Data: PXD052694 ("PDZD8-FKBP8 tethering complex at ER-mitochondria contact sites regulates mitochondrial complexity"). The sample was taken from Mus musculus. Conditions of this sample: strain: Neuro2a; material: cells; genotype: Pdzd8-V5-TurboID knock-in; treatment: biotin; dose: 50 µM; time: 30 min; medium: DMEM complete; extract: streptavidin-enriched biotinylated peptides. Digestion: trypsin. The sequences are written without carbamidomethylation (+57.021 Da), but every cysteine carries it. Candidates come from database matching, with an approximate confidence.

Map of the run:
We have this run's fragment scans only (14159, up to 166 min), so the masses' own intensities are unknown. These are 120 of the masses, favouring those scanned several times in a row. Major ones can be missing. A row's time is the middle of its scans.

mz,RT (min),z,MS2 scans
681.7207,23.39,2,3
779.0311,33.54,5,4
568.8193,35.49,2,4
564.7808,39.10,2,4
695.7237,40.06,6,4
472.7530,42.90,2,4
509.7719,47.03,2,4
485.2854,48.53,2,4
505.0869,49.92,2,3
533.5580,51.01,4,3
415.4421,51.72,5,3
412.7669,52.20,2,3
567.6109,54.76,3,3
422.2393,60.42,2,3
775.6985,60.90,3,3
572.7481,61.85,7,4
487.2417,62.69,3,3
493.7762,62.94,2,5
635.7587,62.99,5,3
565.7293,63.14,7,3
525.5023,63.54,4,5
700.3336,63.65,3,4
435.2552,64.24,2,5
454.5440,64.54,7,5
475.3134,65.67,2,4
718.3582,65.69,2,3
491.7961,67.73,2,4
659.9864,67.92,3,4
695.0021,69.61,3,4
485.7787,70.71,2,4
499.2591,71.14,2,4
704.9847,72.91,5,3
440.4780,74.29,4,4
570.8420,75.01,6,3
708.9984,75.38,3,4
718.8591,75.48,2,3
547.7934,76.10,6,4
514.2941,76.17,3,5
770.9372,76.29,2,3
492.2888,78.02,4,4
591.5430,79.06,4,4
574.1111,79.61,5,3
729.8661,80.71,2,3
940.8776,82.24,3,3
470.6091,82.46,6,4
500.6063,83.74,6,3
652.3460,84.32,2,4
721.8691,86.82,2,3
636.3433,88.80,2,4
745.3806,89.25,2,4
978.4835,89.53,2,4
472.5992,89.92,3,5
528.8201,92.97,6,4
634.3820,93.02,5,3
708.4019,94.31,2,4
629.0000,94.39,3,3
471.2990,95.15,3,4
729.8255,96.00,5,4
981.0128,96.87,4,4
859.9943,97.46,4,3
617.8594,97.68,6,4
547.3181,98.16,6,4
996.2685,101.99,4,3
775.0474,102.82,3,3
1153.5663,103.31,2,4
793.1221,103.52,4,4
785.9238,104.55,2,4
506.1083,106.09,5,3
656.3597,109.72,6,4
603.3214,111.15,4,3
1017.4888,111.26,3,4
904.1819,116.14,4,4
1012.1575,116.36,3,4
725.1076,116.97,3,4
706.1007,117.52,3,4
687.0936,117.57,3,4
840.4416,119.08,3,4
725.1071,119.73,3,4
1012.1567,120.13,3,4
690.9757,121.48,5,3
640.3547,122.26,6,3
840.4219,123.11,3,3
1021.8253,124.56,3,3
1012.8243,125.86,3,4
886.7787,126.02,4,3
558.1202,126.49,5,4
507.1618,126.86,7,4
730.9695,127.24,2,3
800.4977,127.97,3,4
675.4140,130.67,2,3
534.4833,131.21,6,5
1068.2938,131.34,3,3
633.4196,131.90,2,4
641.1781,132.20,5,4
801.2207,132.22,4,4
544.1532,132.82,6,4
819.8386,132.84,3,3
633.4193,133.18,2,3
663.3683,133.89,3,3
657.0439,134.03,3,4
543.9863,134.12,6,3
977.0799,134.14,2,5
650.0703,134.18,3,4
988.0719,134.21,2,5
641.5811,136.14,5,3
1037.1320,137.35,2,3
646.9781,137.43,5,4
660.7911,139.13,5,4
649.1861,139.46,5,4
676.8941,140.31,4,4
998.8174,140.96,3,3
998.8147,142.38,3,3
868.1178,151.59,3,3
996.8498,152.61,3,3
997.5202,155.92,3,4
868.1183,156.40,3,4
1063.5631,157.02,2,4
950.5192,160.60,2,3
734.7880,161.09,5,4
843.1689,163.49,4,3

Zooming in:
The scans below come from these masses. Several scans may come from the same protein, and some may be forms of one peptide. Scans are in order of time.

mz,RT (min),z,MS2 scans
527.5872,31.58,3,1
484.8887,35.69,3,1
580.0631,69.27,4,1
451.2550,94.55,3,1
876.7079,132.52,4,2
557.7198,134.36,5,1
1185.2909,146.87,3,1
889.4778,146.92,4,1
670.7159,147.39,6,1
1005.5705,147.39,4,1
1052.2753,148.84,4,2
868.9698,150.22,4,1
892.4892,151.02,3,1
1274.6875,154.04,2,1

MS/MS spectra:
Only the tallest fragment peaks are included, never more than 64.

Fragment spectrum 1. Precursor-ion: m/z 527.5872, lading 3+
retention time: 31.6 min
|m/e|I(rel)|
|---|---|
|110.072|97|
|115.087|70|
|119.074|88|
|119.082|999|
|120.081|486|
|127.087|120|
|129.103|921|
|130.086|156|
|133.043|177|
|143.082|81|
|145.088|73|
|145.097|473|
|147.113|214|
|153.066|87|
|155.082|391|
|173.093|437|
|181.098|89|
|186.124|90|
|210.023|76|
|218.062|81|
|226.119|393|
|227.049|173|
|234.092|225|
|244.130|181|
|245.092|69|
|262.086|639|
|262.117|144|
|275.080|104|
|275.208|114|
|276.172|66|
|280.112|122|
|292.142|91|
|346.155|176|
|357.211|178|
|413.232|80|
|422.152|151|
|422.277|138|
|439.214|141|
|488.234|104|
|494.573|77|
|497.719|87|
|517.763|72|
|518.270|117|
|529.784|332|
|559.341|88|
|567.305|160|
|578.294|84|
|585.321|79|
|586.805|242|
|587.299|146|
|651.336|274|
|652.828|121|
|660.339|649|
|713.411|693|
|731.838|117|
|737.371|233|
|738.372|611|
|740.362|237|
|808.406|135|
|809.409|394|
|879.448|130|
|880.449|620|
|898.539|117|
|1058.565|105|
Top hit: TCFNCGKPGHFKK
Confidence in the match: 0.99
Peak assignments:
110.072  immonium H
120.081  immonium F
129.103  y1-H2O
130.086  y1-NH3
133.043  immonium C(cam)
147.113  y1
234.092  a2
262.086  b2
275.208  y2
292.142  internal-PGH
346.155  internal-CGK
357.211  y6^2+
413.232  internal-HFK
422.152  internal-CFN
422.277  y3
529.784  y9^2+
559.341  y4
567.305  internal-PGHFK
578.294  y10-NH3^2+
586.805  y10^2+
660.339  y11^2+
713.411  y6
731.838  y12-NH3^2+
740.362  y12^2+
1058.565  y9

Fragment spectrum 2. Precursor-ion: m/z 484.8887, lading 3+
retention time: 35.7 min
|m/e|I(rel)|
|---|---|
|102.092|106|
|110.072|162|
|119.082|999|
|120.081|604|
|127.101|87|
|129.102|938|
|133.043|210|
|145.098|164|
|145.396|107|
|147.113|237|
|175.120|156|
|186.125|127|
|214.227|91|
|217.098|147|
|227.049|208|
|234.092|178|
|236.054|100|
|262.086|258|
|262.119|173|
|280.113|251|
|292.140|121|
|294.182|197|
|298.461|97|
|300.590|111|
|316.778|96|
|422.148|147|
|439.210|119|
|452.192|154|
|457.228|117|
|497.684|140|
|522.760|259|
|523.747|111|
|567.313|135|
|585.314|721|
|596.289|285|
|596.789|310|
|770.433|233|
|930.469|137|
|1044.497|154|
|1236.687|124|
Compared with scan 1, the neutral mass is about 128.10 Da lighter. The peaks in common include scan 1's b2 and y1. Moved by the same mass, divided by the ion's charge: scan 1's y3 to 294.182 (y2 here), y6 to 585.314 (y5 here), y9 to 930.469 (y8 here), y10^2+ to 522.760 (y9^2+ here), y11^2+ to 596.289 (y10^2+ here).
Top hit: TCFNCGKPGHFK
Confidence in the match: 0.99
Peak assignments:
110.072  immonium H
120.081  immonium F
129.102  y1-H2O
133.043  immonium C(cam)
147.113  y1
234.092  a2
262.086  b2
292.140  internal-PGH
294.182  y2
422.148  internal-CFN
439.210  internal-PGHF
457.228  y8-NH3^2+
522.760  y9^2+
585.314  y5
596.289  y10^2+
596.789  y10^2+ 13C
770.433  y7
930.469  y8
1044.497  y9

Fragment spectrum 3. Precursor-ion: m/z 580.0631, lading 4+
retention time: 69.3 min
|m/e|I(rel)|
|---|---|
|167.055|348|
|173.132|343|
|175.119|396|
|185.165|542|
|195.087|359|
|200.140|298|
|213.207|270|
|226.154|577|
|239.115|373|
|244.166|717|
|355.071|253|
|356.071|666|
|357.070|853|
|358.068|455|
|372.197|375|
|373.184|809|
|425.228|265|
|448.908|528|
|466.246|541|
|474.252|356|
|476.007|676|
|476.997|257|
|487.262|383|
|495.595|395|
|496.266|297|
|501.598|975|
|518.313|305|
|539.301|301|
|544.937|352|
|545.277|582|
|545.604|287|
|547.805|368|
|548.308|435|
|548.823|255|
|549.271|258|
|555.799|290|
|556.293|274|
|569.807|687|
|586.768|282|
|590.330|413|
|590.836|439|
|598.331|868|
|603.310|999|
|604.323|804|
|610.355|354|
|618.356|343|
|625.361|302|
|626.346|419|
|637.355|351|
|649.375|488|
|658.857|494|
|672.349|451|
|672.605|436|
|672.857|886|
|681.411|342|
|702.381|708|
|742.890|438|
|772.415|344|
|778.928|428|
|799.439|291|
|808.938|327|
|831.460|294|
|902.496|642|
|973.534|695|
Top hit: RDTPKYGLIYHASLVGQSSPK
Confidence in the match: 0.99
Peak assignments:
226.154  y2-H2O
244.166  y2
372.197  b6-H2O^2+
373.184  b3
425.228  y12^3+
448.908  b11^3+
501.598  b13^3+
555.799  y11^2+
598.331  b5
603.310  y6
604.323  b10^2+
672.857  b11^2+
702.381  y7
742.890  b13-H2O^2+
778.928  y15^2+
902.496  y9
973.534  y10

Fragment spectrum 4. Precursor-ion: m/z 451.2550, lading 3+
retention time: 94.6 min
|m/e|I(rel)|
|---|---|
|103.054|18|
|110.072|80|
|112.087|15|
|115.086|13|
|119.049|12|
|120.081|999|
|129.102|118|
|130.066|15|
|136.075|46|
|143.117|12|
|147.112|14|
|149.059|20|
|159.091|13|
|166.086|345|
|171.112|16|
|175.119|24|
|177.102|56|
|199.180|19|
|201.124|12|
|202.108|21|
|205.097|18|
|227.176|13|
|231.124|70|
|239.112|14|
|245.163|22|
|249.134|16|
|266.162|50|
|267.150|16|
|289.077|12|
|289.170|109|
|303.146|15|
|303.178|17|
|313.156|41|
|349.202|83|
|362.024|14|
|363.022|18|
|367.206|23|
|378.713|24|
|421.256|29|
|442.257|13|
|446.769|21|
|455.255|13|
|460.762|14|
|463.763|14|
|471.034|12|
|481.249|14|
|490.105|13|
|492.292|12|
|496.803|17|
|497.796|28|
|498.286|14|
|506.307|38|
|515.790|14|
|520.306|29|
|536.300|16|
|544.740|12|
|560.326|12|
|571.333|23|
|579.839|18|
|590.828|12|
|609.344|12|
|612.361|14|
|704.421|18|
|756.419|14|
Top hit: KHTGGKILGFFF
Confidence in the match: 0.99
Peak assignments:
110.072  immonium H
120.081  immonium F
143.117  internal-LG-CO
166.086  y1
171.112  internal-LG
177.102  internal-GF-CO
199.180  internal-IL-CO
205.097  internal-GF
227.176  internal-IL
239.112  internal-HT
249.134  b2-NH3
266.162  b2
313.156  y2
349.202  b3-H2O
367.206  b3
446.769  b9^2+
481.249  b5
520.306  b10^2+
609.344  b6
704.421  b7-H2O

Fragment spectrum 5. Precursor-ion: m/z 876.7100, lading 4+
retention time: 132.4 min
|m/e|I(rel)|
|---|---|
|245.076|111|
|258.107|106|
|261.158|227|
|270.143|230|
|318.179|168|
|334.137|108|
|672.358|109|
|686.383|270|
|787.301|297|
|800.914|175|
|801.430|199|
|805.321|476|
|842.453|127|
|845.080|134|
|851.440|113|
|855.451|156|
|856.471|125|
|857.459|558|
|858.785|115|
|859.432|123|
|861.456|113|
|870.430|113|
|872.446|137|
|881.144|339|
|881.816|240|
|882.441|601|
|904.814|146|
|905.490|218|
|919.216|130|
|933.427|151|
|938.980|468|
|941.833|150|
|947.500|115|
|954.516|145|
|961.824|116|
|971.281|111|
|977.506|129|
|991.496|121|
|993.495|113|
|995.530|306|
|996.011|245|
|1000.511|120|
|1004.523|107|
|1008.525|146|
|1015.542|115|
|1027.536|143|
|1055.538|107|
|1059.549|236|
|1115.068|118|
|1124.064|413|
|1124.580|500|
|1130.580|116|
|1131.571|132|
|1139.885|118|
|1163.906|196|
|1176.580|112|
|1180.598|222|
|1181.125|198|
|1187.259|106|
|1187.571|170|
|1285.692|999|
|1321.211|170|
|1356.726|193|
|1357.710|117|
Top hit: IFGESEQAAPLIEQLIYEQATKECRAAIAPR with an M+1 precursor
Confidence in the match: 0.90
Peak assignments:
258.107  internal-EQ
261.158  b2
318.179  b3
334.137  internal-FGE
672.358  y12^2+
800.914  y14^2+
857.459  y22^3+
881.144  y23^3+
882.441  y15^2+
904.814  y24^3+
933.427  b9
938.980  y16^2+
947.500  y25^3+
995.530  y17^2+
1059.549  y18^2+
1115.068  y19-H2O^2+
1124.064  y19^2+
1130.580  y30^3+
1180.598  y20^2+
1285.692  y22^2+
1321.211  y23^2+
1356.726  y24^2+

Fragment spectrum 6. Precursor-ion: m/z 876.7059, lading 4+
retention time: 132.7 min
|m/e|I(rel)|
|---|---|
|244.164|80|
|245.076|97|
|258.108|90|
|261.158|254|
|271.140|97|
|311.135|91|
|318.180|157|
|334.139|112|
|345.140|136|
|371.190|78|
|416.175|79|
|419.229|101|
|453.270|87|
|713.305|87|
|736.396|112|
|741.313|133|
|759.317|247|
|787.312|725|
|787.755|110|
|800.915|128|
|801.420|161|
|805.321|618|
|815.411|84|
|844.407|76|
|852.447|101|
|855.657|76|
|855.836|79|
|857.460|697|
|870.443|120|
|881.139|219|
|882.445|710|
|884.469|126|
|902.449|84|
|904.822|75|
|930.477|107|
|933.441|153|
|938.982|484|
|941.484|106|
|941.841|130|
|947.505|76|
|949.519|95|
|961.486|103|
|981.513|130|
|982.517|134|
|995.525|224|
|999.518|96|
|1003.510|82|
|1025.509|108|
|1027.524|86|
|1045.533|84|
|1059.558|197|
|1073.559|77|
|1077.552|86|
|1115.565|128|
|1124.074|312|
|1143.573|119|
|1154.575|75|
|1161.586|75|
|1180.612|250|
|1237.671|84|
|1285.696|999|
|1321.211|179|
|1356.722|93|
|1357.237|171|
Top hit: IFGESEQAAPLIEQLIYEQATKECRAAIAPR with an M+1 precursor
Confidence in the match: 0.90
Peak assignments:
258.108  internal-EQ
261.158  b2
271.140  internal-QAA
318.180  b3
334.139  internal-FGE
345.140  internal-SEQ
371.190  internal-IEQ
416.175  internal-SEQA
453.270  internal-PLIE
736.396  y13^2+
800.915  y14^2+
801.420  y14^2+ 13C
857.460  y22^3+
881.139  y23^3+
882.445  y15^2+
904.822  y24^3+
930.477  y16-NH3^2+
933.441  b9
938.982  y16^2+
947.505  y25^3+
995.525  y17^2+
1059.558  y18^2+
1115.565  y19-NH3^2+
1124.074  y19^2+
1143.573  b11
1180.612  y20^2+
1285.696  y22^2+
1321.211  y23^2+
1356.722  y24^2+

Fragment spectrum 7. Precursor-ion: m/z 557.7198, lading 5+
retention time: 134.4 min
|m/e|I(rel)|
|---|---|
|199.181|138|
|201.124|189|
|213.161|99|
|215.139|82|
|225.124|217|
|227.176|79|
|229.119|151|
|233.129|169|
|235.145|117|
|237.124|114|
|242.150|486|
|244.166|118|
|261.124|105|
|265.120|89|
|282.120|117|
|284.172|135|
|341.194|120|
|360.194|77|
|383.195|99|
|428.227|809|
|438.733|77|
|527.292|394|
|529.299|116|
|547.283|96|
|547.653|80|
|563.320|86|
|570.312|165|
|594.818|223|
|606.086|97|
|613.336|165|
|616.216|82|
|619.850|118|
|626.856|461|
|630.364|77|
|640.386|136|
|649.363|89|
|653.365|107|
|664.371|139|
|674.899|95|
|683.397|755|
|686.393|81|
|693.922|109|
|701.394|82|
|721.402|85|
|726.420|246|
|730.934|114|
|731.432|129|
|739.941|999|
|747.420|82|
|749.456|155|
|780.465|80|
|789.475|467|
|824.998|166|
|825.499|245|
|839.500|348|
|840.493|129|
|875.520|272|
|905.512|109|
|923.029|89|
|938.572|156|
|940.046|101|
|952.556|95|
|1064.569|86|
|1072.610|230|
Top hit: LQTYKTAVETAVLLLRIDDIVSGHK with an M+1 precursor
Confidence in the match: 0.99
Peak assignments:
199.181  internal-LL-CO
201.124  internal-VE-CO
213.161  internal-VL
225.124  b2-NH3
227.176  internal-LL
229.119  internal-VE
237.124  internal-TY-CO
242.150  b2
265.120  internal-TY
282.120  internal-SGH
284.172  y2
341.194  y3
428.227  y4
527.292  y5
570.312  y10^2+
594.818  b11-H2O^2+
626.856  y11^2+
640.386  y6
653.365  b12^2+
683.397  y12^2+
701.394  b13-NH3^2+
730.934  y13-H2O^2+
731.432  y13-NH3^2+
739.941  y13^2+
780.465  y14-H2O^2+
789.475  y14^2+
824.998  y15^2+
825.499  y15^2+ 13C
875.520  y16^2+
905.512  b8
940.046  y17^2+
1072.610  b19^2+

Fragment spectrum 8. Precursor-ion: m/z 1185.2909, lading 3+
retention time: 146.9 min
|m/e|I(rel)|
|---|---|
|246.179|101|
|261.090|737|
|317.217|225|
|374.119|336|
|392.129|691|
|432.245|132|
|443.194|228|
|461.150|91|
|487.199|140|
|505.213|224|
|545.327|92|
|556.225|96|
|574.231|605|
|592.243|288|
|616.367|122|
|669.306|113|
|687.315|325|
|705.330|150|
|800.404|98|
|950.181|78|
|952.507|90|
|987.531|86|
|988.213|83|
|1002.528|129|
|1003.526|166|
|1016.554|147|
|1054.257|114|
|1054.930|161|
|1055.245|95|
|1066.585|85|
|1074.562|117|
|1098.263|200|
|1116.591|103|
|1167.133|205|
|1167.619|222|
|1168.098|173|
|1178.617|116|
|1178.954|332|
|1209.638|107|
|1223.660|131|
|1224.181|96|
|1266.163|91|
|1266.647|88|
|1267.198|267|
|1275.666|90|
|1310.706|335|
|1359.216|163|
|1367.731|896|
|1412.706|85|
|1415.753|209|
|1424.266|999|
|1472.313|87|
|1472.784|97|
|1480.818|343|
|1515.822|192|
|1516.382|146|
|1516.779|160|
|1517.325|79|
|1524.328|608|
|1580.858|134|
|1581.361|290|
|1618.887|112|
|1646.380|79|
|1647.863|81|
Top hit: EMMLSIINSSITTKVISRWSSLACNIALDAVK with an M+2 precursor
Confidence in the match: 0.99
Peak assignments:
246.179  y2
261.090  b2
317.217  y3
374.119  b3-H2O
392.129  b3
432.245  y4
487.199  b4-H2O
505.213  b4
545.327  y5
574.231  b5-H2O
592.243  b5
616.367  y6
687.315  b6-H2O
705.330  b6
800.404  b7-H2O
952.507  y17^2+
1003.526  y9
1074.562  y10
1116.591  y20^2+
1167.133  y21^2+
1178.617  parent-H2O^3+
1178.954  parent-NH3^3+
1223.660  y22^2+
1266.163  b23-H2O^2+
1266.647  b23-NH3^2+
1267.198  y23^2+
1310.706  y24^2+
1359.216  y25-NH3^2+
1367.731  y25^2+
1415.753  y26-NH3^2+
1424.266  y26^2+
1472.313  y27-NH3^2+
1480.818  y27^2+
1515.822  y28-NH3^2+
1524.328  y28^2+
1580.858  y29^2+
1581.361  y29^2+ 13C
1646.380  y30^2+

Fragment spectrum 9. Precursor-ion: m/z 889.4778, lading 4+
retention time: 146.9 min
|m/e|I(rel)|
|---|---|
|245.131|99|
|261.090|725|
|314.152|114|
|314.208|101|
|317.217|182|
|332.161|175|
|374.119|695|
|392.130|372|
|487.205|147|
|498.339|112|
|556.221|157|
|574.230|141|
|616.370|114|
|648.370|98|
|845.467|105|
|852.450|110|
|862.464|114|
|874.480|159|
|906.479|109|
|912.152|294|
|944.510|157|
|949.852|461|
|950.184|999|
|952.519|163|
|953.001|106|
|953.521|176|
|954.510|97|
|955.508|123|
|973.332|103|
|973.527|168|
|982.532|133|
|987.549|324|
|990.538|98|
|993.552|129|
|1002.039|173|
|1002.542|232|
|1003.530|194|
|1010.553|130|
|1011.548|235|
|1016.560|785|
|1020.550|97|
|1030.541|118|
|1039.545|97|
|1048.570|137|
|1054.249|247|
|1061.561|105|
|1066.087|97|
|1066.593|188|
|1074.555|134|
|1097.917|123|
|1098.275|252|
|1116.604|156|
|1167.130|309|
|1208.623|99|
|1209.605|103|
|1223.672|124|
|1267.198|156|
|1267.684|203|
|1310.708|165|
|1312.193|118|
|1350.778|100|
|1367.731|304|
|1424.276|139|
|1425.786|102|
Top hit: EMMLSIINSSITTKVISRWSSLACNIALDAVK with an M+3 precursor
Confidence in the match: 0.99
Peak assignments:
245.131  internal-ML
261.090  b2
314.152  internal-MLS-H2O
314.208  internal-LSI
317.217  y3
332.161  internal-MLS
374.119  b3-H2O
392.130  b3
487.205  b4-H2O
574.230  b5-H2O
616.370  y6
852.450  y15^2+
912.152  y25^3+
949.852  y26^3+
950.184  y26^3+ 13C
952.519  y17^2+
987.549  y27^3+
1002.039  y18^2+
1002.542  y18^2+ 13C
1003.530  y9
1016.560  y28^3+
1054.249  y29^3+
1066.087  y19^2+
1066.593  y19^2+ 13C
1074.555  y10
1097.917  y30^3+
1116.604  y20^2+
1167.130  y21^2+
1223.672  y22^2+
1267.198  y23^2+
1310.708  y24^2+
1367.731  y25^2+
1424.276  y26^2+

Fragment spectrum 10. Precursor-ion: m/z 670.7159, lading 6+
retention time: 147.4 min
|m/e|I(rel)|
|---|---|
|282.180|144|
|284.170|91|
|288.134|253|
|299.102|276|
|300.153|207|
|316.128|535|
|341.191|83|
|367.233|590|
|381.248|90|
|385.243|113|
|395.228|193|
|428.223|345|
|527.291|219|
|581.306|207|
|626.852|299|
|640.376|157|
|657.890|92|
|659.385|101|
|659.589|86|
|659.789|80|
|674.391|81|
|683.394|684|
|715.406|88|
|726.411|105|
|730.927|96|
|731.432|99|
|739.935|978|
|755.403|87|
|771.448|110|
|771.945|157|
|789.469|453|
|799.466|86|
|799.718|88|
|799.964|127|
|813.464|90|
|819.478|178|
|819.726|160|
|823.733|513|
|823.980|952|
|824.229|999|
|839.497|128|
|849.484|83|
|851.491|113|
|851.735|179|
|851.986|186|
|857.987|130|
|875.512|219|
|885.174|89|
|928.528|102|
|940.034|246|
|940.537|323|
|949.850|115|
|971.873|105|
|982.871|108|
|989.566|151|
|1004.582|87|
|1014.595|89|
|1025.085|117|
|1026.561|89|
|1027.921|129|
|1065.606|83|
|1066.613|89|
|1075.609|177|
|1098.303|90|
Top hit: ELGIWEPLAVKLQTYKTAVETAVLLLRIDDIVSGHK
Confidence in the match: 0.99
Peak assignments:
282.180  internal-PLA
284.170  y2
288.134  internal-WE-CO
300.153  b3
316.128  internal-WE
341.191  y3
381.248  internal-PLAV
385.243  internal-TAVL
395.228  b4-H2O
428.223  y4
527.291  y5
581.306  b5-H2O
626.852  y11^2+
640.376  y6
674.391  y12-H2O^2+
683.394  y12^2+
730.927  y13-H2O^2+
731.432  y13-H2O^2+ 13C
739.935  y13^2+
755.403  y7
789.469  y14^2+
875.512  y16^2+
928.528  y25^3+
940.034  y17^2+
940.537  y17^2+ 13C
989.566  y18^2+
1025.085  y19^2+
1027.921  y28^3+
1066.613  y20-H2O^2+
1075.609  y20^2+

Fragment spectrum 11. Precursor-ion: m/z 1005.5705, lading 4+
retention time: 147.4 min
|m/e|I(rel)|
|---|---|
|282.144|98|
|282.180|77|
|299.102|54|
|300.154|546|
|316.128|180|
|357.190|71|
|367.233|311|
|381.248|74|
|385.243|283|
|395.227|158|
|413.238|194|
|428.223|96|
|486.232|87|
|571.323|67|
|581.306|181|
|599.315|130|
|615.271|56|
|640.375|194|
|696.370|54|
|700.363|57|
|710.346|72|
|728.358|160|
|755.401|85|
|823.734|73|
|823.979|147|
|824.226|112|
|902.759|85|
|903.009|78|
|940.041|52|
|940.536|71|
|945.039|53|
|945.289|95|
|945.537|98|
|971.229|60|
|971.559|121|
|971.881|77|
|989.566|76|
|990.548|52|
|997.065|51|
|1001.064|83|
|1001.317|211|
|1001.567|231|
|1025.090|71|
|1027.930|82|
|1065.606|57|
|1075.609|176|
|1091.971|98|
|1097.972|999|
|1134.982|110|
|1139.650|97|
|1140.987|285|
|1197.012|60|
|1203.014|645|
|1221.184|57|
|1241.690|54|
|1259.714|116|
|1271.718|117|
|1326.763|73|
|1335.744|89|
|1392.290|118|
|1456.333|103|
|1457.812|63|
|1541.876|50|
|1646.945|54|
The same neutral mass as scan 10, at another charge and at about the same time. The peaks in common include that scan's y4, y6, y7, y17^2+, y18^2+, y19^2+, y20^2+ and y28^3+.
Top hit: ELGIWEPLAVKLQTYKTAVETAVLLLRIDDIVSGHK
Confidence in the match: 0.99
Peak assignments:
282.144  b3-H2O
282.180  internal-PLA
300.154  b3
316.128  internal-WE
357.190  internal-GIW
381.248  internal-PLAV
385.243  a4
395.227  b4-H2O
413.238  b4
428.223  y4
486.232  internal-GIWE
571.323  a5
581.306  b5-H2O
599.315  b5
640.375  y6
700.363  a6
710.346  b6-H2O
728.358  b6
755.401  y7
940.041  y17^2+
940.536  y17^2+ 13C
945.039  y34^4+
945.289  y34^4+ 13C
945.537  y34^4+ 13C2
971.229  y26^3+
971.559  y26^3+ 13C
989.566  y18^2+
1001.064  parent-H2O^4+
1001.317  parent-NH3^4+
1001.567  parent-NH3^4+ 13C
1025.090  y19^2+
1027.930  y28^3+
1065.606  y29^3+
1075.609  y20^2+
1097.972  y30^3+
1139.650  y21^2+
1140.987  y31^3+
1203.014  y32^3+
1221.184  y22^2+
1259.714  y34^3+
1271.718  y23^2+
1335.744  y24^2+
1392.290  y25^2+
1456.333  y26^2+

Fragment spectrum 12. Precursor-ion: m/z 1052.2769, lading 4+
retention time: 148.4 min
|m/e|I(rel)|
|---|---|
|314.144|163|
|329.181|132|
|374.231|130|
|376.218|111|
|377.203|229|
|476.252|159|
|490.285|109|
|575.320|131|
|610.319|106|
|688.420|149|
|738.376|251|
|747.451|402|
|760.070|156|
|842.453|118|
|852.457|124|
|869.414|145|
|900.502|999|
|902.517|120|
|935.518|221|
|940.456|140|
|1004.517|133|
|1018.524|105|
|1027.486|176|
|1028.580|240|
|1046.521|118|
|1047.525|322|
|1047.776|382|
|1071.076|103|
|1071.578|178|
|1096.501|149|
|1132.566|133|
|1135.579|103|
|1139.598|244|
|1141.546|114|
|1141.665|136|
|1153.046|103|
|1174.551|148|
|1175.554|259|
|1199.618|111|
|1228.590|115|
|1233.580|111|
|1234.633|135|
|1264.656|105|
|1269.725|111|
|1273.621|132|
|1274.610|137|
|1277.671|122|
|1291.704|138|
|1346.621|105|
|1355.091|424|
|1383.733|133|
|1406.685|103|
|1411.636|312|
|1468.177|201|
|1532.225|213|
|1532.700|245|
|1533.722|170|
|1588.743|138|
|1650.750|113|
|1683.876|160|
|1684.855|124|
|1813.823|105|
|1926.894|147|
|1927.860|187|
Top hit: EEDFTRILQMEEEYIHQLCEDIIQLKPDVVITEK with an M+2 precursor
Confidence in the match: 0.99
Peak assignments:
377.203  y3
490.285  y4
688.420  y6
760.070  y19^3+
900.502  y8
1004.517  b8
1028.580  y9
1047.525  parent-NH3^4+
1047.776  parent-NH3^4+ 13C
1071.076  y18^2+
1071.578  y18^2+ 13C
1096.501  b17^2+
1132.566  b9
1139.598  y19^2+
1141.665  y10
1153.046  b18^2+
1269.725  y11
1277.671  y21^2+
1355.091  b21^2+
1411.636  b22^2+
1468.177  b23^2+
1532.225  b24^2+
1588.743  b25^2+
1650.750  b13
1813.823  b14
1926.894  b15

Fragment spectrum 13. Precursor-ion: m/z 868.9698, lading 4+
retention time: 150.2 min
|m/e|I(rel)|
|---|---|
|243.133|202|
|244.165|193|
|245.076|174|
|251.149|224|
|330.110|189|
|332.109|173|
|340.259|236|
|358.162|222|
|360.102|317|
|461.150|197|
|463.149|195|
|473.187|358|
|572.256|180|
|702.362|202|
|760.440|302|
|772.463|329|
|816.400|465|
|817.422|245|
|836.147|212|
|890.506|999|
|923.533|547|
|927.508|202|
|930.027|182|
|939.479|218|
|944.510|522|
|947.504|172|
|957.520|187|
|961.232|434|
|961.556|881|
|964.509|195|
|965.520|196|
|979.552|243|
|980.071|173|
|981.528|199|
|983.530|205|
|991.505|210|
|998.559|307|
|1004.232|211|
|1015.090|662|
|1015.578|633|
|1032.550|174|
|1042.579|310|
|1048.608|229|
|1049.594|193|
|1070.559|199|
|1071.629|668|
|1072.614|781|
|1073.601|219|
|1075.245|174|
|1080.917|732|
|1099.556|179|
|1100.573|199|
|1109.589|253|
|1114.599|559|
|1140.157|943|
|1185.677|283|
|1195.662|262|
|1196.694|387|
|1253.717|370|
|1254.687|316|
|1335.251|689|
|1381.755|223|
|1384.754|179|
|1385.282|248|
Top hit: MTDDELVYNIHLAVNFLVSLLKKNWQNVR
Confidence in the match: 0.99
Peak assignments:
243.133  internal-EL
245.076  internal-DE
251.149  internal-IH
330.110  b3-H2O
332.109  internal-TDD
358.162  internal-DEL
360.102  internal-DDE
461.150  internal-TDDE
463.149  b4
473.187  internal-DDEL
702.362  y5
760.440  y19^3+
816.400  y6
836.147  y21^3+
890.506  y22^3+
923.533  y23^3+
930.027  y15^2+
944.510  y7
961.232  y24^3+
979.552  y16^2+
1004.232  y25^3+
1015.090  y17^2+
1042.579  y26^3+
1071.629  y18^2+
1072.614  y8
1080.917  y27^3+
1114.599  y28^3+
1140.157  y19^2+
1185.677  y9
1196.694  y20^2+
1253.717  y21^2+
1335.251  y22^2+

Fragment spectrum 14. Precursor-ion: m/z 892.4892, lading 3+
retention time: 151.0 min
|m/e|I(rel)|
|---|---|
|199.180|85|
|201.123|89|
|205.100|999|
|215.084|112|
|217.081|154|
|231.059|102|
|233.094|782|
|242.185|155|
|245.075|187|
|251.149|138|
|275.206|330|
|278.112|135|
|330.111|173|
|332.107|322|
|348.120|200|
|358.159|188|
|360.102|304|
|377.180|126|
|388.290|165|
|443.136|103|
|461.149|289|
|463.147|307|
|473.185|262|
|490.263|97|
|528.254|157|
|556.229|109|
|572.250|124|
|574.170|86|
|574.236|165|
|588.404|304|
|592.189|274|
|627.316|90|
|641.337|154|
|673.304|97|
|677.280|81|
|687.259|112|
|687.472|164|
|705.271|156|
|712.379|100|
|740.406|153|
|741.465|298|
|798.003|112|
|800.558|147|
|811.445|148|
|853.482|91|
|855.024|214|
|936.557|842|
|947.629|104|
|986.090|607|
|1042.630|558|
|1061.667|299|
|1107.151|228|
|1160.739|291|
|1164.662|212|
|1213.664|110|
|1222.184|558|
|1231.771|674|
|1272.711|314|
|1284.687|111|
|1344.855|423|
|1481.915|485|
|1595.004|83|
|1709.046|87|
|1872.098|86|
Against scan 13, this peptide measures about 797.40 Da lighter. The peaks in common include that scan's b4. Moved by the same mass, divided by the ion's charge: that scan's y8 to 275.206 (y2 here), y19^2+ to 741.465 (y13^2+ here), y20^2+ to 798.003 (y14^2+ here), y21^2+ to 855.024 (y15^2+ here), y22^2+ to 936.557 (y16^2+ here).
Top hit: MTDDELVYNIHLAVNFLVSLLKK
Confidence in the match: 0.99
Peak assignments:
201.123  internal-SL
205.100  a2
215.084  b2-H2O
217.081  internal-TD
231.059  internal-DD
233.094  b2
242.185  internal-LK
245.075  internal-DE
251.149  internal-IH
275.206  y2
278.112  internal-YN
330.111  b3-H2O
332.107  internal-TDD
348.120  b3
358.159  internal-DEL
360.102  internal-DDE
377.180  internal-VYN
388.290  y3
461.149  internal-TDDE
463.147  b4
473.185  internal-DDEL
490.263  internal-LVYN
528.254  internal-YNIH
588.404  y5
592.189  b5
677.280  a6
687.259  b6-H2O
687.472  y6
705.271  b6
741.465  y13^2+
798.003  y14^2+
800.558  y7
855.024  y15^2+
936.557  y16^2+
947.629  y8
986.090  y17^2+
1042.630  y18^2+
1061.667  y9
1107.151  y19^2+
1160.739  y10
1164.662  y20^2+
1213.664  y21-NH3^2+
1222.184  y21^2+
1231.771  y11
1272.711  y22^2+
1344.855  y12
1481.915  y13
1595.004  y14
1709.046  y15
1872.098  y16

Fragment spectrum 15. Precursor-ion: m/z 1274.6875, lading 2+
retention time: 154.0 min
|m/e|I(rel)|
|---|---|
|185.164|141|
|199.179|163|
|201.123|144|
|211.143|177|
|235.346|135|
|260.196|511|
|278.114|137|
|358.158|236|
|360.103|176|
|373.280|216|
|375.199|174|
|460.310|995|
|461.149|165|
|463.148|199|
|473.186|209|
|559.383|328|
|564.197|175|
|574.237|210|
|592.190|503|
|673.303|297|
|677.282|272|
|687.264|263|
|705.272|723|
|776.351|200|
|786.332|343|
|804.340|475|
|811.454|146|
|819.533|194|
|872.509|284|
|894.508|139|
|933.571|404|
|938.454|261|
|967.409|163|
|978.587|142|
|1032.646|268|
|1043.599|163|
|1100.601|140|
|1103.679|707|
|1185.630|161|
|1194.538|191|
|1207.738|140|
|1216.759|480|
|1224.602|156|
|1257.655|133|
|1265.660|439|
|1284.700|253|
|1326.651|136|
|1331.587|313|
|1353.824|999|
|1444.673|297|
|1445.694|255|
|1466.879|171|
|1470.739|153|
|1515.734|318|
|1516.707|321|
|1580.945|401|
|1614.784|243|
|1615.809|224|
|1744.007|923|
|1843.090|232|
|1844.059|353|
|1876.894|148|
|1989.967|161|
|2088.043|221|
Top hit: MTDDELVYNIHLAVNFLVSLLK with an M+1 precursor
Confidence in the match: 0.99
Peak assignments:
201.123  internal-SL
260.196  y2
278.114  internal-YN
358.158  internal-DEL
360.103  internal-DDE
373.280  y3
375.199  internal-NFL
460.310  y4
461.149  internal-TDDE
463.148  b4
473.186  internal-DDEL
559.383  y5
564.197  a5
592.190  b5
677.282  a6
687.264  b6-H2O
705.272  b6
776.351  a7
786.332  b7-H2O
804.340  b7
819.533  y7
872.509  y15^2+
933.571  y8
938.454  b16^2+
967.409  b8
978.587  y17^2+
1032.646  y9
1100.601  y19^2+
1103.679  y10
1194.538  b10
1216.759  y11
1265.660  parent-NH3^2+
1331.587  b11
1353.824  y12
1444.673  b12
1515.734  b13
1580.945  y14
1614.784  b14
1744.007  y15
1843.090  y16
2088.043  b18

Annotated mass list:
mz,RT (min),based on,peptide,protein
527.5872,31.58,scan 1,TCFNCGKPGHFKK,gag
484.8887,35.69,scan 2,TCFNCGKPGHFK,gag
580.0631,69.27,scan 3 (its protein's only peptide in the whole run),RDTPKYGLIYHASLVGQSSPK,Nop58 (rests on one peptide)
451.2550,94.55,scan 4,KHTGGKILGFFF,Rps15a
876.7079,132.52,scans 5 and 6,IFGESEQAAPLIEQLIYEQATKECRAAIAPR with an M+1 precursor,gag
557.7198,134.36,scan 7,LQTYKTAVETAVLLLRIDDIVSGHK with an M+1 precursor,Cct3
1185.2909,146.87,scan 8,EMMLSIINSSITTKVISRWSSLACNIALDAVK with an M+2 precursor,Cct3
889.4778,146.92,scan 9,EMMLSIINSSITTKVISRWSSLACNIALDAVK with an M+3 precursor,Cct3
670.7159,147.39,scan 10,ELGIWEPLAVKLQTYKTAVETAVLLLRIDDIVSGHK,Cct3
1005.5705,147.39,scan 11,ELGIWEPLAVKLQTYKTAVETAVLLLRIDDIVSGHK,Cct3
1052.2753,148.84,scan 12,EEDFTRILQMEEEYIHQLCEDIIQLKPDVVITEK with an M+2 precursor,Cct3
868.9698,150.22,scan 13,MTDDELVYNIHLAVNFLVSLLKKNWQNVR,Rpl10a
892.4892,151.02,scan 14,MTDDELVYNIHLAVNFLVSLLKK,Rpl10a
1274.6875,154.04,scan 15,MTDDELVYNIHLAVNFLVSLLK with an M+1 precursor,Rpl10a

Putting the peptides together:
- Scans 1, 2, 5 and 6: 3 peptides of human endogenous retrovirus K endopeptidase (gag, Q61213). These scans cover residues 386-416 and 459-471 of its 827 residues.
- Scans 7, 8, 9, 10, 11 and 12: 4 peptides of T-complex protein 1 subunit gamma (Cct3, P80318). These scans cover residues 150-181, 261-294 and 492-527 of its 545 residues.
- Scans 13, 14 and 15: 3 peptides of Large ribosomal subunit protein uL1 (Rpl10a, P53026). These scans cover residues 174-202 of its 217 residues.